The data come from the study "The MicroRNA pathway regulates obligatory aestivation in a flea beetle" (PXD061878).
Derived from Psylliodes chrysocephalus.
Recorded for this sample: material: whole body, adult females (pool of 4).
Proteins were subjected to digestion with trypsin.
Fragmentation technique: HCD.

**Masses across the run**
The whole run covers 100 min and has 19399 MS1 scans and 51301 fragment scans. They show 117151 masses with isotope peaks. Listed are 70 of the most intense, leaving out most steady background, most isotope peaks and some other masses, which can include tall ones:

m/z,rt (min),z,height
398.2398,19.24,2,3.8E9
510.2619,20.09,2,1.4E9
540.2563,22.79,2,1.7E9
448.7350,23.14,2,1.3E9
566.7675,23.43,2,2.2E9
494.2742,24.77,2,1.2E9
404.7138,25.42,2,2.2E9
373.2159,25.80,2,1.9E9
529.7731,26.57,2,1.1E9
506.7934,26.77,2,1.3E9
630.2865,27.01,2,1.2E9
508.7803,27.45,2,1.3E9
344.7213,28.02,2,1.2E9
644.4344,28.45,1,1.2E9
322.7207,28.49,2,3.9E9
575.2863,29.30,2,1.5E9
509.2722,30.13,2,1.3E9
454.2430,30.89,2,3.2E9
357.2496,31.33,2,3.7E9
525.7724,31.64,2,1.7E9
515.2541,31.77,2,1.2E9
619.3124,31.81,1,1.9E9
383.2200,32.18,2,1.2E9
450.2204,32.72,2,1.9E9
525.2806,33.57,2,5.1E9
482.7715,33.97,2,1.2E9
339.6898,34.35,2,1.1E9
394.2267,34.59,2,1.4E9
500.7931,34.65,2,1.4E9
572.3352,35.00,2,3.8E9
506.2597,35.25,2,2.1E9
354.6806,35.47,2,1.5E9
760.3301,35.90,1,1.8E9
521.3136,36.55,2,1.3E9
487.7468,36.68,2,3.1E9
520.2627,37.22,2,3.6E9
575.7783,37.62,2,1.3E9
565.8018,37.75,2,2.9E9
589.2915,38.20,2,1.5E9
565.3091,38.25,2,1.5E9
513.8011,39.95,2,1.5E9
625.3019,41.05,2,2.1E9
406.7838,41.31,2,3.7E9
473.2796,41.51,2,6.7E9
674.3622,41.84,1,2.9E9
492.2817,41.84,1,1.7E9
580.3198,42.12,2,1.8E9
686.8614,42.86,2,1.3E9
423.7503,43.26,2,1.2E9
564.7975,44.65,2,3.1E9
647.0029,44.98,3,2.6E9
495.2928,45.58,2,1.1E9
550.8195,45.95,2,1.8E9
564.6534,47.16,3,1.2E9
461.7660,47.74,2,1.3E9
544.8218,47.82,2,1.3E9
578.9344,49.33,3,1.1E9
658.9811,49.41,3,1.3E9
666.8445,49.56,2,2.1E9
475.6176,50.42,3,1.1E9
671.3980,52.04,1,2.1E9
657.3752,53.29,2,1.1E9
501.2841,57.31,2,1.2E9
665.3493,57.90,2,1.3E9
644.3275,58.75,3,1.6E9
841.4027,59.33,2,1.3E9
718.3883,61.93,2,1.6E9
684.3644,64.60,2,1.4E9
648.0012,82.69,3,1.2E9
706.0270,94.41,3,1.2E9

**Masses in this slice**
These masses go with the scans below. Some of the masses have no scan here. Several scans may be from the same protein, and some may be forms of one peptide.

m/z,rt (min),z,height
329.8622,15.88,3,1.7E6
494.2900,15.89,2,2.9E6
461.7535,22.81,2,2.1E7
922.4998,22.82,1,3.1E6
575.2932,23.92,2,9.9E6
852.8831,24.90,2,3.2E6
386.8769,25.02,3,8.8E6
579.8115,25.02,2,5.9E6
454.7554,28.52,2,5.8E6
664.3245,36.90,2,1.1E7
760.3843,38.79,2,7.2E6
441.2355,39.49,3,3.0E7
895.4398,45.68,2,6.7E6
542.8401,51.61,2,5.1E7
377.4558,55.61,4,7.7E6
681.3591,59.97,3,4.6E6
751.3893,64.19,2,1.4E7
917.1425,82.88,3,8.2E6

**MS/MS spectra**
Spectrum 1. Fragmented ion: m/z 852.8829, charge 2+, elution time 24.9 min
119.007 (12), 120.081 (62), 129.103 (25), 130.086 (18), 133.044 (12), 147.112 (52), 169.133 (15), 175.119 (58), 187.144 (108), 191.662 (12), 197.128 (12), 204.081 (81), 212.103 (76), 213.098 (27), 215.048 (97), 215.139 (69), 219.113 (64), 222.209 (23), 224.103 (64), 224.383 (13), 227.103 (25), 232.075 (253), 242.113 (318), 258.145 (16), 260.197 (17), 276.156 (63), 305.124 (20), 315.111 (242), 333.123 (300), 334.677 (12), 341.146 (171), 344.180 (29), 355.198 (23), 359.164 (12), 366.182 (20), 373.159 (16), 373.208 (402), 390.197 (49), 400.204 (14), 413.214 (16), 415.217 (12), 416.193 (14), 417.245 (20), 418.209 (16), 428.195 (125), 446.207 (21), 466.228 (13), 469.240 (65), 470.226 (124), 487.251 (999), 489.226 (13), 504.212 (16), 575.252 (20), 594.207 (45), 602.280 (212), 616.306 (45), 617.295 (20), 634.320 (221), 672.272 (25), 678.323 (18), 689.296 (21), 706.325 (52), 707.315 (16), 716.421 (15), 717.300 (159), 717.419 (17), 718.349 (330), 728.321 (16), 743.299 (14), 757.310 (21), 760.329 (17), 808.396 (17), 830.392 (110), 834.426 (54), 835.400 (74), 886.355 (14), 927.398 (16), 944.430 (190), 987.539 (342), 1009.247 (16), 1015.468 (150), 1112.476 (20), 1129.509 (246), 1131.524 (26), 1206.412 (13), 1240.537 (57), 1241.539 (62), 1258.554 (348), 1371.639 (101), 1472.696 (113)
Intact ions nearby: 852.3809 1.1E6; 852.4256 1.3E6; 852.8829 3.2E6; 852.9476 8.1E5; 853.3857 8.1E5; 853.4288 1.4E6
Fragment matches:
147.112 y1+
276.156 y2+
373.208 y3+
602.280 y6+
717.300 y7+
830.392 y8+
944.430 y9+
1015.468 y10+
1129.509 y11+
1258.554 y12+
1371.639 y13+
1472.696 y14+
232.075 b2+
333.123 b3+
446.207 b4+
575.252 b5+
689.296 b6+
760.329 b7+
129.103 y1-H2O+
130.086 y1-NH3+
258.145 y2-H2O+
355.198 y3-H2O+
470.226 y4-H2O+
927.398 y9-NH3+
1112.476 y11-NH3+
1240.537 y12-H2O+
1241.539 y12-NH3+
315.111 b3-H2O+
428.195 b4-H2O+
672.272 b6-NH3+
743.299 b7-NH3+
204.081 a2+
305.124 a3+
418.209 a4+
187.144 int. TI-CO
197.128 int. TI-H2O
215.139 int. TI
227.103 int. PE
344.180 int. TIE
413.214 int. NANL
504.212 int. C[+57.0215]TIE
133.044 immonium C(cam)
Matches:
- AC[+57.0215]TIENANLDGGDPEK via the M+1 peak (confidence 0.99)

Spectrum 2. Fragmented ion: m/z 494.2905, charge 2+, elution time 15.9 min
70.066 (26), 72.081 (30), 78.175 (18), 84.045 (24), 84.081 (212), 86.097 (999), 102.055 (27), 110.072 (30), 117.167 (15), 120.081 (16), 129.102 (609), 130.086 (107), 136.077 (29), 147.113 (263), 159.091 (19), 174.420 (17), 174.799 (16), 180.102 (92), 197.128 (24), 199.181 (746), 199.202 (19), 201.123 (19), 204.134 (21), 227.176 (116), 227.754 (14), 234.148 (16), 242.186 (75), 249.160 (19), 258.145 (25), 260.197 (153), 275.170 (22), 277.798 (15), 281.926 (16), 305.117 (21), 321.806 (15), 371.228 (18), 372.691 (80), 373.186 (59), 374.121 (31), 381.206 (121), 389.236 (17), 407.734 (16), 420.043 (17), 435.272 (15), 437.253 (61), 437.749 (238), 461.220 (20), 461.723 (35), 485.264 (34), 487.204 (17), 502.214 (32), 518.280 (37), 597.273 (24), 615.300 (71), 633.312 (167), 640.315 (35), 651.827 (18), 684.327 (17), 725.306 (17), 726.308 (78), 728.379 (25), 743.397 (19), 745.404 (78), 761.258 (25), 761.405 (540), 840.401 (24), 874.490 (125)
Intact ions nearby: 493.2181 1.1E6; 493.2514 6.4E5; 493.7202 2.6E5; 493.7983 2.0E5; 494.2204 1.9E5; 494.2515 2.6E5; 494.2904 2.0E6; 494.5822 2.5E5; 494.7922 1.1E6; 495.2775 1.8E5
Fragment matches:
147.113 y1+
260.197 y2+
389.236 y3+
518.280 y4+
633.312 y5+
761.405 y6+
381.206 y6++
874.490 y7+
437.749 y7++
227.176 b2+
728.379 b6+
129.102 y1-H2O+
130.086 y1-NH3+
242.186 y2-H2O+
371.228 y3-H2O+
615.300 y5-H2O+
743.397 y6-H2O+
372.691 y6-NH3++
199.181 a2+
374.121 int. DEE
487.204 int. DEEL
502.214 int. KDEE
84.045 immonium E-H2O
84.081 immonium K-NH3
86.097 immonium L/I
102.055 immonium E
Matches:
- IIKDEELK (confidence 0.99)

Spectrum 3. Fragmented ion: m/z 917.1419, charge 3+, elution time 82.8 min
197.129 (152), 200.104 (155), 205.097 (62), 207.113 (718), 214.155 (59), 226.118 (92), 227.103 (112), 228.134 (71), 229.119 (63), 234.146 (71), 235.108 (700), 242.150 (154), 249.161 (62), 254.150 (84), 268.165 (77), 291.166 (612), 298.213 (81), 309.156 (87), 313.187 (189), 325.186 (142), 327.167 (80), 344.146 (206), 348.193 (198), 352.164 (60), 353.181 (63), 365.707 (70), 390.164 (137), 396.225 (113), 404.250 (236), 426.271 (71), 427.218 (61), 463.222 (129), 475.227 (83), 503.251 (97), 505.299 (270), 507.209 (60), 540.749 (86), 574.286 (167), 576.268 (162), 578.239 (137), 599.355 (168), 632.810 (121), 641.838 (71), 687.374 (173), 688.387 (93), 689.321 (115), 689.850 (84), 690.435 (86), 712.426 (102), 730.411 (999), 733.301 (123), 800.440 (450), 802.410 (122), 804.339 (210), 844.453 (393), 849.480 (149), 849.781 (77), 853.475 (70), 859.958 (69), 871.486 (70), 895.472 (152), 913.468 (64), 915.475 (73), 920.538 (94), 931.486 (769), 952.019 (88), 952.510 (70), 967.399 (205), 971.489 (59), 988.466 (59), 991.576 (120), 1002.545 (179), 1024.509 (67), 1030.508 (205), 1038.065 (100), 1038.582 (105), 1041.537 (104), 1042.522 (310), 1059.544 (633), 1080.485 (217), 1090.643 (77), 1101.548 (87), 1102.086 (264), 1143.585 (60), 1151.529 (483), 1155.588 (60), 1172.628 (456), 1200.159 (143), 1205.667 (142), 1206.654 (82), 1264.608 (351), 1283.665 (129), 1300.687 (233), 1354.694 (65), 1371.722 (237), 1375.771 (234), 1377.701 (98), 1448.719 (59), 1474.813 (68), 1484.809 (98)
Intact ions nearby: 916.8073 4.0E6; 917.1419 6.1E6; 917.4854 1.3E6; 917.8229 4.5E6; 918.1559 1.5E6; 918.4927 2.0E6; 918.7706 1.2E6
Fragment matches:
234.146 y2+
291.166 y3+
404.250 y4+
505.299 y5+
730.411 y7+
365.707 y7++
844.453 y8+
931.486 y9+
1059.544 y10+
1172.628 y11+
1300.687 y12+
1371.722 y13+
1484.809 y14+
235.108 b2+
348.193 b3+
463.222 b4+
804.339 b7+
967.399 b8+
1080.485 b9+
1151.529 b10+
1264.608 b11+
1377.701 b12+
1448.719 b13+
913.468 y9-H2O+
1041.537 y10-H2O+
1042.522 y10-NH3+
1283.665 y12-NH3+
641.838 y12-H2O++
1354.694 y13-NH3+
207.113 a2+
200.104 int. AQ
214.155 int. QL-CO
226.118 int. PQ
227.103 int. PE
229.119 int. LD
242.150 int. QL
298.213 int. LAL
309.156 int. PQT-H2O
313.187 int. LAQ
327.167 int. PQT
344.146 int. LDD
390.164 int. PEY
426.271 int. LLAQ
503.251 int. PEYL
507.209 int. YLDD
574.286 int. PEYLA
687.374 int. PEYLAL
Matches:
- AYLDDPEYLALLAQLQSNPQTLGSK via the M+1 peak (confidence 0.99)

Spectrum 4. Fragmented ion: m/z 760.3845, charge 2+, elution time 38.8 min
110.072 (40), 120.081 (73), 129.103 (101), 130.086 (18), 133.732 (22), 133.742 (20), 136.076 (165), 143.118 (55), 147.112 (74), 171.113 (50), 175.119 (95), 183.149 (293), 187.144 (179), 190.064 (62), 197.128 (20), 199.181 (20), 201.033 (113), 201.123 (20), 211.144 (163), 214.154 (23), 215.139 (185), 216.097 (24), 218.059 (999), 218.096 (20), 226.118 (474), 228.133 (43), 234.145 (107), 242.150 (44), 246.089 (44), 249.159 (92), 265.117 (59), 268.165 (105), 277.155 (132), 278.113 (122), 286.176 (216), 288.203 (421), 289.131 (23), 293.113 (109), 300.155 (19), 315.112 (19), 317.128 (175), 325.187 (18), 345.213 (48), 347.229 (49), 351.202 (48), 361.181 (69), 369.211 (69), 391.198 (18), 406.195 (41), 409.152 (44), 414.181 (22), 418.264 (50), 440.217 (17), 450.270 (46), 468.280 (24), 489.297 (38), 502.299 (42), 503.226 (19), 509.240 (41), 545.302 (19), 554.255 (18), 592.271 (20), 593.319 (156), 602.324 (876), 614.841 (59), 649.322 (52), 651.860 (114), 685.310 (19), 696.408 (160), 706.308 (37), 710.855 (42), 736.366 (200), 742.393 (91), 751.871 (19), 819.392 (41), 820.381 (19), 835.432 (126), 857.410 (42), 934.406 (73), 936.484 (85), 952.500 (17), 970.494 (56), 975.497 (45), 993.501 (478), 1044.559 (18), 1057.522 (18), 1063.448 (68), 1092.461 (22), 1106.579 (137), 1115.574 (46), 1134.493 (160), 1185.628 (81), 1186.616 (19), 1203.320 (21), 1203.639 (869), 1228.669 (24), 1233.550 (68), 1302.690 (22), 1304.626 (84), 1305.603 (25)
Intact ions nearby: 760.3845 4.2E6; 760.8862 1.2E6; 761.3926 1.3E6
Fragment matches:
147.112 y1+
234.145 y2+
347.229 y3+
418.264 y4+
489.297 y5+
736.366 y7+
835.432 y8+
936.484 y9+
993.501 y10+
1106.579 y11+
1203.639 y12+
602.324 y12++
651.860 y13++
218.059 b2+
317.128 b3+
414.181 b4+
129.103 y1-H2O+
130.086 y1-NH3+
975.497 y10-H2O+
1185.628 y12-H2O+
1186.616 y12-NH3+
593.319 y12-H2O++
190.064 a2+
289.131 a3+
751.871 prec-NH3++
143.118 int. LG-CO
171.113 int. LG
183.149 int. PL-CO
197.128 int. VP
201.123 int. TV
211.144 int. PL
268.165 int. PLG
369.211 int. PLGT
468.280 int. PLGTV
Matches:
- GC[+57.0215]VPLGTVSC[+57.0215]AALSK (confidence 0.99)

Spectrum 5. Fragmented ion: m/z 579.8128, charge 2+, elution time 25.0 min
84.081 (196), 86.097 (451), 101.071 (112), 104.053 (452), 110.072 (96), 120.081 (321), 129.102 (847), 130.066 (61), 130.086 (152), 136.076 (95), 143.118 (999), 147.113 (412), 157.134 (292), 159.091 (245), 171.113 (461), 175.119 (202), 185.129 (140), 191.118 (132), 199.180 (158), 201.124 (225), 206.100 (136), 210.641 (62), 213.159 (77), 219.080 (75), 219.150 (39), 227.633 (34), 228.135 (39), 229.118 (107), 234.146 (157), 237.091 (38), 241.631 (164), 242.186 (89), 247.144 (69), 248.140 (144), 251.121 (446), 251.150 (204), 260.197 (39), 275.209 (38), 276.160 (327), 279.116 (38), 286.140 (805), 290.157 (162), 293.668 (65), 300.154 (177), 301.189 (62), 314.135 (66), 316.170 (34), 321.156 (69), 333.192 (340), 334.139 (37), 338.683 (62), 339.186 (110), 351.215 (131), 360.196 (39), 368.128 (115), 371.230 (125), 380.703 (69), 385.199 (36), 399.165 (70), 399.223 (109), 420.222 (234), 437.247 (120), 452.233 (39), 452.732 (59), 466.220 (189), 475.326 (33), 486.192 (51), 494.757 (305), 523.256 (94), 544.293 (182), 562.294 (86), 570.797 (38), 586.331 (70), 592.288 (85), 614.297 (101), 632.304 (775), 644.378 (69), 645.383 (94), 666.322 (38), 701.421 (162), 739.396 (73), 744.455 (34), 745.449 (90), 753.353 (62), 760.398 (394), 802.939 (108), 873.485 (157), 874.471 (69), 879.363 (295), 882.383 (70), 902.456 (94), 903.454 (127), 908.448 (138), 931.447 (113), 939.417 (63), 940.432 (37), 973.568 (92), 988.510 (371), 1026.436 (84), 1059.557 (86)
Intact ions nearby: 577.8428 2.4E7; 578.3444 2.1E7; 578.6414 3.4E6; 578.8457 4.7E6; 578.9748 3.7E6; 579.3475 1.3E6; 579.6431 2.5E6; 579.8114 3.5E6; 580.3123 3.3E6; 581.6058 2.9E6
Fragment matches:
147.113 y1+
234.146 y2+
420.222 y3+
632.304 y5+
760.398 y6+
380.703 y6++
873.485 y7+
437.247 y7++
988.510 y8+
494.757 y8++
544.293 y9++
171.113 b2+
286.140 b3+
399.223 b4+
739.396 b7+
129.102 y1-H2O+
130.086 y1-NH3+
614.297 y5-H2O+
908.448 b8-NH3+
143.118 a2+
371.230 a4+
201.124 int. DI-CO
229.118 int. DI
242.186 int. IK
399.165 int. PDW
84.081 immonium K-NH3
86.097 immonium L/I
159.091 immonium W
Matches:
- AVDIKPDWSK (confidence 0.99)
Looks chimeric with: MPRPPPPEMPESLKK [z=3] - y2+ 275.209, b3+ 385.199, y4+ 475.326, y6+ 701.421, b8+ 902.456

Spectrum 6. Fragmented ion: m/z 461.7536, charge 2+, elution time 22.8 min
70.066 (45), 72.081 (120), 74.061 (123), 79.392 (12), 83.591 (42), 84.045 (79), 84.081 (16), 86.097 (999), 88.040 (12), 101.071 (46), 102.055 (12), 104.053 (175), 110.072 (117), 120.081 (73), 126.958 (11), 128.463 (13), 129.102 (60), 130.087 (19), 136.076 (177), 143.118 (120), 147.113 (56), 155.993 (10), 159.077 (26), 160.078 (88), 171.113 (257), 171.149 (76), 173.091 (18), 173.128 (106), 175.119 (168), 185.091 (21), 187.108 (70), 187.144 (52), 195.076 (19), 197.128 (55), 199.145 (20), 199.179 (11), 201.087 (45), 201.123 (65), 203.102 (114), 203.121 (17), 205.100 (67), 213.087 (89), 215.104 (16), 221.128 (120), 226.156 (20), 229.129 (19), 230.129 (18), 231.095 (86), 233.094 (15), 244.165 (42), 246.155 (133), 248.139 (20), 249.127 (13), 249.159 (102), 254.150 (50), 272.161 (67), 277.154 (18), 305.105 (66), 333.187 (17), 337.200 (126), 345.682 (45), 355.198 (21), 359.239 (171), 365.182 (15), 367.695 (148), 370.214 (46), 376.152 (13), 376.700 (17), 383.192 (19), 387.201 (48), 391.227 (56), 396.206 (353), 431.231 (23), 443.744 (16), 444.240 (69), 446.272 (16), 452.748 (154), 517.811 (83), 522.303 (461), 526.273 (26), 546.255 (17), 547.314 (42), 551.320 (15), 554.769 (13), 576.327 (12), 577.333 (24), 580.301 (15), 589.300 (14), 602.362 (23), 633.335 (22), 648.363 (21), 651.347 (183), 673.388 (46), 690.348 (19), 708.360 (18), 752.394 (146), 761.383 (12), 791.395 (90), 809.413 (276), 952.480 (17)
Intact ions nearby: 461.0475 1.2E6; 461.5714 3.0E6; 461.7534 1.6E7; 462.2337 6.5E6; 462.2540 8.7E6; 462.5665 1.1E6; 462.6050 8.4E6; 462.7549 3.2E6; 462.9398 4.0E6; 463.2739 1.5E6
Fragment matches:
175.119 y1+
246.155 y2+
359.239 y3+
522.303 y4+
651.347 y5+
752.394 y6+
376.700 y6++
809.413 y7+
171.113 b2+
272.161 b3+
229.129 y2-NH3+
633.335 y5-H2O+
367.695 y6-H2O++
791.395 y7-H2O+
396.206 y7-H2O++
254.150 b3-H2O+
383.192 b4-H2O+
546.255 b5-H2O+
143.118 a2+
244.165 a3+
452.748 prec-H2O++
159.077 int. GT
203.102 int. TE-CO
213.087 int. TE-H2O
231.095 int. TE
249.159 int. YI-CO
277.154 int. YI
74.061 immonium T
84.045 immonium E-H2O
86.097 immonium L/I
102.055 immonium E
136.076 immonium Y
Matches:
- LGTEYIAR (confidence 0.99)

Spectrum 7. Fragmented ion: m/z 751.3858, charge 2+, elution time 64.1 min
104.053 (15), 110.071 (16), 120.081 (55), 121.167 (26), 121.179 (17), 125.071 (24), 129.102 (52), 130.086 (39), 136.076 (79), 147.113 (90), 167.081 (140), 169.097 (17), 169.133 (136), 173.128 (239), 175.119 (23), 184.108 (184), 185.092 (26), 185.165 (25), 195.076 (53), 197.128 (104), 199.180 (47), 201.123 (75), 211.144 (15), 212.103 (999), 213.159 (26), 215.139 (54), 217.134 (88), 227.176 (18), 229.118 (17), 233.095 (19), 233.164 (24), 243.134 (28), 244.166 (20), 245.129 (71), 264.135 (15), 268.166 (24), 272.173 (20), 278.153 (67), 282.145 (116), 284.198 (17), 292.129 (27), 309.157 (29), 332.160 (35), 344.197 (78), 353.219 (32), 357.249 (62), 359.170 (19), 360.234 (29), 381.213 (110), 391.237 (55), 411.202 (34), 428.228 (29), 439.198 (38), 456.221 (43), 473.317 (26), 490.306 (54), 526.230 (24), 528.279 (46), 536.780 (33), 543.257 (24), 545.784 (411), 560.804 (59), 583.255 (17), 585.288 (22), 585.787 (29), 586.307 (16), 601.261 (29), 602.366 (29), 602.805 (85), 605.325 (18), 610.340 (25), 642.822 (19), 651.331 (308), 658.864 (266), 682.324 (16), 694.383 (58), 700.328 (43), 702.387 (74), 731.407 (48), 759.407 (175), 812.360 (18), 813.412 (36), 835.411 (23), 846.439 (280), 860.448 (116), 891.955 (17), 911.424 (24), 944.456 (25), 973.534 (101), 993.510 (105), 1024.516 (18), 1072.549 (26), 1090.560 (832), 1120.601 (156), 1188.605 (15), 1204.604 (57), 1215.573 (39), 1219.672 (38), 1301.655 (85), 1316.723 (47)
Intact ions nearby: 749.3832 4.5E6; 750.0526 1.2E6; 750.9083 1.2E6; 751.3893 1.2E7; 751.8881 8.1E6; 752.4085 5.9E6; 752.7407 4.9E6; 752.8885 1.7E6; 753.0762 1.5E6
Fragment matches:
147.113 y1+
278.153 y2+
391.237 y3+
490.306 y4+
702.387 y6+
759.407 y7+
846.439 y8+
993.510 y9+
1090.560 y10+
545.784 y10++
1204.604 y11+
602.805 y11++
1301.655 y12+
651.331 y12++
201.123 b2+
129.102 y1-H2O+
130.086 y1-NH3+
1072.549 y10-H2O+
536.780 y10-H2O++
642.822 y12-NH3++
173.128 a2+
184.108 int. PN-CO
185.165 int. VL-CO
211.144 int. IP
212.103 int. PN
213.159 int. VL
217.134 int. PF-CO
245.129 int. PF
292.129 int. FSG
309.157 int. PNP
332.160 int. PFS
359.170 int. NPF
456.221 int. PNPF
543.257 int. PNPFS
601.261 int. PFSGPD
104.053 immonium M
120.081 immonium F
Matches:
- SIPNPFSGPDVLMK (confidence 0.90)

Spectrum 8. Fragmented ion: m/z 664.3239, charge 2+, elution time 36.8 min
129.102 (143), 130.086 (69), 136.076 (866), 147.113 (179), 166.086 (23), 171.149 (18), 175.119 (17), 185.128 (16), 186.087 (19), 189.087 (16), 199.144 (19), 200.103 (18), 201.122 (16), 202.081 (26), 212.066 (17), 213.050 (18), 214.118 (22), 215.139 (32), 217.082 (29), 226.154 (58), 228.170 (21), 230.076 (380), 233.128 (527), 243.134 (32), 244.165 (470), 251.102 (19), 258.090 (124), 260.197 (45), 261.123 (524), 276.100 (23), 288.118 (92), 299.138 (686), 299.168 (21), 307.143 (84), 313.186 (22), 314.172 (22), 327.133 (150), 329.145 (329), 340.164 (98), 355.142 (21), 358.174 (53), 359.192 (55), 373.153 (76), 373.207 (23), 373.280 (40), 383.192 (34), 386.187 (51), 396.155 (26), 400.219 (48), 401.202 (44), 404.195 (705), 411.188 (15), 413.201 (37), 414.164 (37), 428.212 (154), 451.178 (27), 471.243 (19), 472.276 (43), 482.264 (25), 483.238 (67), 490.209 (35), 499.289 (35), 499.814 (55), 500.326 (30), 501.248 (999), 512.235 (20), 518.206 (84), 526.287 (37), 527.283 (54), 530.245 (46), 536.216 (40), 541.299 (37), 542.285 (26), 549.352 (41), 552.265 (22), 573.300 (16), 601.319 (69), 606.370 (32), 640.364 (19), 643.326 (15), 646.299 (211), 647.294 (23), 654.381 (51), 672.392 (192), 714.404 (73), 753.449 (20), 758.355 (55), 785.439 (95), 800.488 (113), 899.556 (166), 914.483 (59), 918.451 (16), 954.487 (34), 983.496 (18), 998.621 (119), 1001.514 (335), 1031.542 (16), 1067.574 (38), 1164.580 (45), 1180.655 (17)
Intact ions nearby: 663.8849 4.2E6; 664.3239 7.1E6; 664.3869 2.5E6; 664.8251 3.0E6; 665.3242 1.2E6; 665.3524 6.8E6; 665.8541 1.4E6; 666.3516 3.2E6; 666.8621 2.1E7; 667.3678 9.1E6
Fragment matches:
147.113 y1+
244.165 y2+
359.192 y3+
472.276 y4+
601.319 y5+
714.404 y6+
785.439 y7+
914.483 y8+
1001.514 y9+
1164.580 y10+
327.133 b2+
414.164 b3+
129.102 y1-H2O+
130.086 y1-NH3+
226.154 y2-H2O+
983.496 y9-H2O+
396.155 b3-H2O+
299.138 a2+
288.118 int. SEA
314.172 int. EAI
401.202 int. SEAI
471.243 int. IELD
136.076 immonium Y
Matches:
- YYSEAIELDPK (confidence 0.99)
Looks chimeric with: DNVVVKPSDLIK [z=2] - b2+ 230.076, y2+ 260.197, b3+ 329.145, y3+ 373.280, b4+ 428.212, b5+ 527.283, y6+ 672.392, y7+ 800.488, y8+ 899.556, b9+ 954.487, y9+ 998.621, b10+ 1067.574, b11+ 1180.655

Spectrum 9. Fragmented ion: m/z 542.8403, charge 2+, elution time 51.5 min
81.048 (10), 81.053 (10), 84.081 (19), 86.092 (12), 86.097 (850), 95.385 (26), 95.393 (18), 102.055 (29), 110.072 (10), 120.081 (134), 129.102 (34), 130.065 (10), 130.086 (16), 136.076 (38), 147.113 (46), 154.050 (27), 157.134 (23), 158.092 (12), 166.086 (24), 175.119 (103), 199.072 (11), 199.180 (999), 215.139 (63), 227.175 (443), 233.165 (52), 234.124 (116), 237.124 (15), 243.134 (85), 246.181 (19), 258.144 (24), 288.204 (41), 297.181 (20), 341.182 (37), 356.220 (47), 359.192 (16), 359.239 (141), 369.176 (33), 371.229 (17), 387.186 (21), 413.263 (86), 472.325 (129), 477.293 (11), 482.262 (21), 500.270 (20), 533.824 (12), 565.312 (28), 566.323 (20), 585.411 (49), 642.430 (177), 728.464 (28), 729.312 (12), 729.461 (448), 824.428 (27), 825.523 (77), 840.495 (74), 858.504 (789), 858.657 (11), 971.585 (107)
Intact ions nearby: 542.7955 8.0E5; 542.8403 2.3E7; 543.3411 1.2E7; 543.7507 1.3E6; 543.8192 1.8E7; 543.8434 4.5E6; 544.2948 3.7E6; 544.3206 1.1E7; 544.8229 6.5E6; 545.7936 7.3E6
Fragment matches:
175.119 y1+
288.204 y2+
359.239 y3+
472.325 y4+
585.411 y5+
642.430 y6+
729.461 y7+
858.504 y8+
971.585 y9+
227.175 b2+
356.220 b3+
500.270 b5+
158.092 y1-NH3+
840.495 y8-H2O+
477.293 y9-H2O++
482.262 b5-H2O+
199.180 a2+
215.139 int. LE-CO
243.134 int. LE
258.144 int. SGL
371.229 int. SGLI
387.186 int. LESG
86.097 immonium L/I
102.055 immonium E
Matches:
- LLESGLIAIR (confidence 0.99)

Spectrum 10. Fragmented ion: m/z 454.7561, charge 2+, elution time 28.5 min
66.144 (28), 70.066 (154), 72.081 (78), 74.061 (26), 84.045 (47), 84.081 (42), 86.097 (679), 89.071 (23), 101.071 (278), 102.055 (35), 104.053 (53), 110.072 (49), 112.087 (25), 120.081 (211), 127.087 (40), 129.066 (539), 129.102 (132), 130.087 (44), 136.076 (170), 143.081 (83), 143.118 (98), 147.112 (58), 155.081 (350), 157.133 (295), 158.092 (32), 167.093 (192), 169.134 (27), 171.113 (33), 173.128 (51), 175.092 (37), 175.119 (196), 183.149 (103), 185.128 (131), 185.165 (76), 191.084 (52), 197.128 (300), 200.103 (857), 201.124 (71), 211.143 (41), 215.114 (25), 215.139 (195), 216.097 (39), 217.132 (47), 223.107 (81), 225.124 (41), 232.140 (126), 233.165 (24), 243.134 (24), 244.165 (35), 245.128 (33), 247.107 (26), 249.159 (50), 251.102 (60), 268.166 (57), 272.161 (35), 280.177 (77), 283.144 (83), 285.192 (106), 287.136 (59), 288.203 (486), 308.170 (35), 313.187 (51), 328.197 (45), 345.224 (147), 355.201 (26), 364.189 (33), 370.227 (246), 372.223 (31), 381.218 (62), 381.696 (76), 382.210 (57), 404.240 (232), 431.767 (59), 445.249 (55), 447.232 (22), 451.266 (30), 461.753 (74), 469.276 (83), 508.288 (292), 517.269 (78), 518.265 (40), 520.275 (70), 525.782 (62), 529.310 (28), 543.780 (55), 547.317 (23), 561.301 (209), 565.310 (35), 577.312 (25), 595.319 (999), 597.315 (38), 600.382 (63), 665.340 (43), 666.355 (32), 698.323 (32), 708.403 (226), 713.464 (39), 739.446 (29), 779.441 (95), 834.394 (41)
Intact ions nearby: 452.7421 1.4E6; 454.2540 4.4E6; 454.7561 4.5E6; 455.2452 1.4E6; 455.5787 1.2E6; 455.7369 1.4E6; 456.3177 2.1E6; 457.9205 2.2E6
Fragment matches:
175.119 y1+
232.140 y2+
345.224 y3+
508.288 y4+
595.319 y5+
708.403 y6+
779.441 y7+
129.066 b2+
200.103 b3+
313.187 b4+
158.092 y1-NH3+
215.114 y2-NH3+
328.197 y3-NH3+
577.312 y5-H2O+
381.218 y7-H2O++
382.210 b5-H2O+
101.071 a2+
285.192 a4+
445.249 prec-H2O++
143.081 int. AA
143.118 int. LG-CO
157.133 int. AL-CO
171.113 int. LG
173.128 int. LS-CO
185.128 int. AL
201.124 int. LS
223.107 int. SY-CO
251.102 int. SY
272.161 int. ALS
364.189 int. LSY
86.097 immonium L/I
112.087 immonium R-NH3
136.076 immonium Y
Matches:
- GAALSYLGR via the M+1 peak (confidence 0.99)

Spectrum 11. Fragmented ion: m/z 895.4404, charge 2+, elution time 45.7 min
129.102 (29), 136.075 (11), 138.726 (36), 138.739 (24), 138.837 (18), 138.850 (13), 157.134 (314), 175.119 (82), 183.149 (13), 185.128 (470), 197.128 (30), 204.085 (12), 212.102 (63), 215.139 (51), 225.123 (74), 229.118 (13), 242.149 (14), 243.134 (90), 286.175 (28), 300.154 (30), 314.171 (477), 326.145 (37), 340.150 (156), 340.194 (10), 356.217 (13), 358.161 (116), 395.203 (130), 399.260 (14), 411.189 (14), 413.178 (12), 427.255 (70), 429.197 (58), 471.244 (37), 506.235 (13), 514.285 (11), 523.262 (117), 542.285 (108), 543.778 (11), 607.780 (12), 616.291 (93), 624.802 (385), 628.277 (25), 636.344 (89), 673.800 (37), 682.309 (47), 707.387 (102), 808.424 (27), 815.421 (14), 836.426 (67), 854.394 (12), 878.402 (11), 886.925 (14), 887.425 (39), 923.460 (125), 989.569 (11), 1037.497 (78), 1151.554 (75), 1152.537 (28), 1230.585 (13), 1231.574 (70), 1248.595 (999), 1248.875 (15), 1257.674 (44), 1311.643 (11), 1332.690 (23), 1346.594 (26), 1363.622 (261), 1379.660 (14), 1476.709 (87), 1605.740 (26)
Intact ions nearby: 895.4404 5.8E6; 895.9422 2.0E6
Fragment matches:
175.119 y1+
395.203 y3+
523.262 y4+
636.344 y5+
707.387 y6+
836.426 y7+
923.460 y8+
1037.497 y9+
1151.554 y10+
1248.595 y11+
624.802 y11++
1363.622 y12+
682.309 y12++
1476.709 y13+
1605.740 y14+
185.128 b2+
314.171 b3+
427.255 b4+
542.285 b5+
506.235 y4-NH3+
1230.585 y11-H2O+
1231.574 y11-NH3+
616.291 y11-NH3++
1346.594 y12-NH3+
673.800 y12-NH3++
157.134 a2+
286.175 a3+
399.260 a4+
514.285 a5+
886.925 prec-NH3++
212.102 int. PN
215.139 int. LE-CO
225.123 int. LE-H2O
229.118 int. LD
242.149 int. LQ
243.134 int. LE
326.145 int. PNN
340.150 int. ELD-H2O
356.217 int. LEL
358.161 int. ELD
413.178 int. PNNS
471.244 int. LELD
136.075 immonium Y
Matches:
- ALELDPNNSEALQGYR (confidence 0.99)

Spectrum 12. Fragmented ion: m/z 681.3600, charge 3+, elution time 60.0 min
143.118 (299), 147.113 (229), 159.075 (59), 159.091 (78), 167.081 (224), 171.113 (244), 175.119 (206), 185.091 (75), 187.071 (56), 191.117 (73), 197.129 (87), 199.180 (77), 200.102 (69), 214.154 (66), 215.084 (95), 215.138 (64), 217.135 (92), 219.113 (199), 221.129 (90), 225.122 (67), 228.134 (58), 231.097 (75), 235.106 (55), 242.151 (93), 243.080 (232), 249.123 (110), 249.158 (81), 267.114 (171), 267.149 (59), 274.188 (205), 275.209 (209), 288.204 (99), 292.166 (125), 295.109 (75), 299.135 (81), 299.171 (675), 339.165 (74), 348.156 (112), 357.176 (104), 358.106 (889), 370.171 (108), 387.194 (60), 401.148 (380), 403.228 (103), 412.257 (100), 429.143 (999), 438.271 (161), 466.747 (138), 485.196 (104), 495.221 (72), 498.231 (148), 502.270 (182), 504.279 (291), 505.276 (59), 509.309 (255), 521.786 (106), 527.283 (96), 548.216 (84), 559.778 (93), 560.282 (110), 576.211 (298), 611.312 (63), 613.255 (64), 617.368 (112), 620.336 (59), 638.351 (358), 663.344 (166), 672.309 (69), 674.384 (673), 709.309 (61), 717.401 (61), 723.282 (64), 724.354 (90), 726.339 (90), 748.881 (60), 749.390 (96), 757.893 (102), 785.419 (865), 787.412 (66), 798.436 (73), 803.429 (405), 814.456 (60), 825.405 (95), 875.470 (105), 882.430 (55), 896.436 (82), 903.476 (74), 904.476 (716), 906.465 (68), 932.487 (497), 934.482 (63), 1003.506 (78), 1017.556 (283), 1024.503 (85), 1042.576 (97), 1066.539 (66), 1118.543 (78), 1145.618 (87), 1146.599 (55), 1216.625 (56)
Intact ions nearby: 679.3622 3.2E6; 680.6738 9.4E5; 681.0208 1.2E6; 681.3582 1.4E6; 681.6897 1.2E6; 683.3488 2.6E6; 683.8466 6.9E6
Fragment matches:
175.119 y1+
274.188 y2+
403.228 y3+
504.279 y4+
617.368 y5+
674.384 y6+
803.429 y7+
904.476 y8+
1017.556 y9+
1145.618 y10+
757.893 y14++
171.113 b2+
299.171 b3+
412.257 b4+
527.283 b5+
825.405 b8+
896.436 b9+
1024.503 b10+
785.419 y7-H2O+
748.881 y14-H2O++
749.390 y14-NH3++
143.118 a2+
299.135 int. PSN
357.176 int. QID
370.171 int. PSNA
498.231 int. PSNAQ
611.312 int. PSNAQL
Matches:
- GLQIDPSNAQLTEGLTEVR via the M+1 peak (confidence 0.99)

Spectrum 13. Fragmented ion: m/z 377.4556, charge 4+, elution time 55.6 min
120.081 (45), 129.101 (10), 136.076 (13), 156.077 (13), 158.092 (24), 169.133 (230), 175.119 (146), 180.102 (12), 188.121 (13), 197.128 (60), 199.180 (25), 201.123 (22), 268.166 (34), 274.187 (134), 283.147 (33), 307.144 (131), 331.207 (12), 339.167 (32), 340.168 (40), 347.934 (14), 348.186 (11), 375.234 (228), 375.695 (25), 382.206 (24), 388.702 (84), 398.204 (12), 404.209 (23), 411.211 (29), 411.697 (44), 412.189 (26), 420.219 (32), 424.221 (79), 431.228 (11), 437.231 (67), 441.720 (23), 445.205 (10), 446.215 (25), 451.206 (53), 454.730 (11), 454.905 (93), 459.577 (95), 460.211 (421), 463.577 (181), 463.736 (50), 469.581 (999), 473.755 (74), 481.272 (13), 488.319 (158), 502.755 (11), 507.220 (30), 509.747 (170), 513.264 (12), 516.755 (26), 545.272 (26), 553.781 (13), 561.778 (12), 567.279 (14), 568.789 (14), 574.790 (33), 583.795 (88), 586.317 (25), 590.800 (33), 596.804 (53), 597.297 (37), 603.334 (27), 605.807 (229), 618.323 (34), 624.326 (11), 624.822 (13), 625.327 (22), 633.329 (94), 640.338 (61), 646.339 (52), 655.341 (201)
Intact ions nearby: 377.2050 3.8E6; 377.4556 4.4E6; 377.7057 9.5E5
Fragment matches: no ion series assigned
Matches: none found

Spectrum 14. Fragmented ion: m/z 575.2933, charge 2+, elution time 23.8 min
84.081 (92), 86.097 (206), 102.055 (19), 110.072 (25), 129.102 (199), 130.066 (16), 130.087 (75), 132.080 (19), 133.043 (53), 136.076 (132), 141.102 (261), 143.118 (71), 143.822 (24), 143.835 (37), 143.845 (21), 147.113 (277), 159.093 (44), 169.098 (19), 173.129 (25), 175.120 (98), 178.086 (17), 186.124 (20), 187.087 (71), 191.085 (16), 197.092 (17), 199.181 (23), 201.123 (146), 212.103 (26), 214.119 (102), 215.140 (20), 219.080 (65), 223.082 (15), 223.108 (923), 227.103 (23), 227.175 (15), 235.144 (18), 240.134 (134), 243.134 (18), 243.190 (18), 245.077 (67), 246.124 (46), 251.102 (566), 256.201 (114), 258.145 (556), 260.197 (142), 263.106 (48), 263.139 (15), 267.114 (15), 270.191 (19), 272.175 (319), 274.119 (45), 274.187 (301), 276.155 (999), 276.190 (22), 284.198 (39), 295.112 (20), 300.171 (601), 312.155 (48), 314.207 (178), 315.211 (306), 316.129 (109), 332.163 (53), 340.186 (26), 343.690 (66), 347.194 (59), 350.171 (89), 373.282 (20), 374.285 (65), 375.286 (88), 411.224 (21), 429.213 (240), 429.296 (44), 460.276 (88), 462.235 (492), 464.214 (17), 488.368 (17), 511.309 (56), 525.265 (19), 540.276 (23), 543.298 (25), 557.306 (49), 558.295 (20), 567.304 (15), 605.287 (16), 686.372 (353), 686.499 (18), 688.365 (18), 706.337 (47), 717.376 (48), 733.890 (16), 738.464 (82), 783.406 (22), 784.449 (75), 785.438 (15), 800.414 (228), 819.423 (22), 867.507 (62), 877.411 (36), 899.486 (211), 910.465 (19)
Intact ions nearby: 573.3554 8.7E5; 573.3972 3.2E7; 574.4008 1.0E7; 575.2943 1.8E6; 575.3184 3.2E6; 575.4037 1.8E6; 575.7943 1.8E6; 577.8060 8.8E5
Fragment matches:
147.113 y1+
276.155 y2+
347.194 y3+
460.276 y4+
686.372 y6+
343.690 y6++
800.414 y7+
899.486 y8+
251.102 b2+
350.171 b3+
464.214 b4+
129.102 y1-H2O+
130.087 y1-NH3+
258.145 y2-H2O+
332.163 b3-H2O+
223.108 a2+
186.124 int. VN-CO
212.103 int. NP
214.119 int. VN
215.140 int. EL-CO
227.103 int. PE
235.144 int. YV-CO
243.134 int. EL
263.139 int. YV
340.186 int. PEL
411.224 int. PELA
84.081 immonium K-NH3
86.097 immonium L/I
102.055 immonium E
136.076 immonium Y
Matches:
- SYVNPELAEK (confidence 0.99)

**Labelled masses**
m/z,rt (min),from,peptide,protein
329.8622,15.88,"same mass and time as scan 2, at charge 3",IIKDEELK,Stress-induced-phosphoprotein 1 (A0A9P0D9B6)
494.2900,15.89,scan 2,IIKDEELK,Stress-induced-phosphoprotein 1 (A0A9P0D9B6)
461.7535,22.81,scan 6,LGTEYIAR,Sodefrin-like factor (A0A9P0GAZ1)
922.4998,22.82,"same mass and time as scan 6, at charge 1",LGTEYIAR,Sodefrin-like factor (A0A9P0GAZ1)
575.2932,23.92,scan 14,SYVNPELAEK,Stress-induced-phosphoprotein 1 (A0A9P0D9B6)
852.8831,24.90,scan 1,AC[+57.0215]TIENANLDGGDPEK via the M+1 peak,Stress-induced-phosphoprotein 1 (A0A9P0D9B6)
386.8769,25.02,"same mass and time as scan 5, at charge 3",AVDIKPDWSK,Stress-induced-phosphoprotein 1 (A0A9P0D9B6)
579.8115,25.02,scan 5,AVDIKPDWSK,Stress-induced-phosphoprotein 1 (A0A9P0D9B6)
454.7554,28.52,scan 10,GAALSYLGR via the M+1 peak,Stress-induced-phosphoprotein 1 (A0A9P0D9B6)
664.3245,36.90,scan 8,YYSEAIELDPK,Stress-induced-phosphoprotein 1 (A0A9P0D9B6)
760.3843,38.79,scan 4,GC[+57.0215]VPLGTVSC[+57.0215]AALSK,Sodefrin-like factor (A0A9P0GAZ1)
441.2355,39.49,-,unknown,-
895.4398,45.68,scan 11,ALELDPNNSEALQGYR,Stress-induced-phosphoprotein 1 (A0A9P0D9B6)
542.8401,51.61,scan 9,LLESGLIAIR,Stress-induced-phosphoprotein 1 (A0A9P0D9B6)
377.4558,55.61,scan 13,unknown,-
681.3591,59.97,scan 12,GLQIDPSNAQLTEGLTEVR via the M+1 peak,Stress-induced-phosphoprotein 1 (A0A9P0D9B6)
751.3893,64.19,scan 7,SIPNPFSGPDVLMK,Stress-induced-phosphoprotein 1 (A0A9P0D9B6)
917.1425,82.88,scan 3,AYLDDPEYLALLAQLQSNPQTLGSK via the M+1 peak,Stress-induced-phosphoprotein 1 (A0A9P0D9B6)

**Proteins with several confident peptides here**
- Scans 1, 2, 3, 5, 7, 8, 9, 10, 11, 12 and 14: 11 peptides of Stress-induced-phosphoprotein 1 (PSYICH_LOCUS12212, A0A9P0D9B6). These scans cover residues 26-36, 64-73, 79-87, 98-116, 125-138, 147-171, 349-366, 458-489 and 539-548 of its 548 residues.
- Scans 4 and 6: 2 peptides of Sodefrin-like factor (PSYICH_LOCUS7237, A0A9P0GAZ1). These scans cover residues 71-93 of its 230 residues.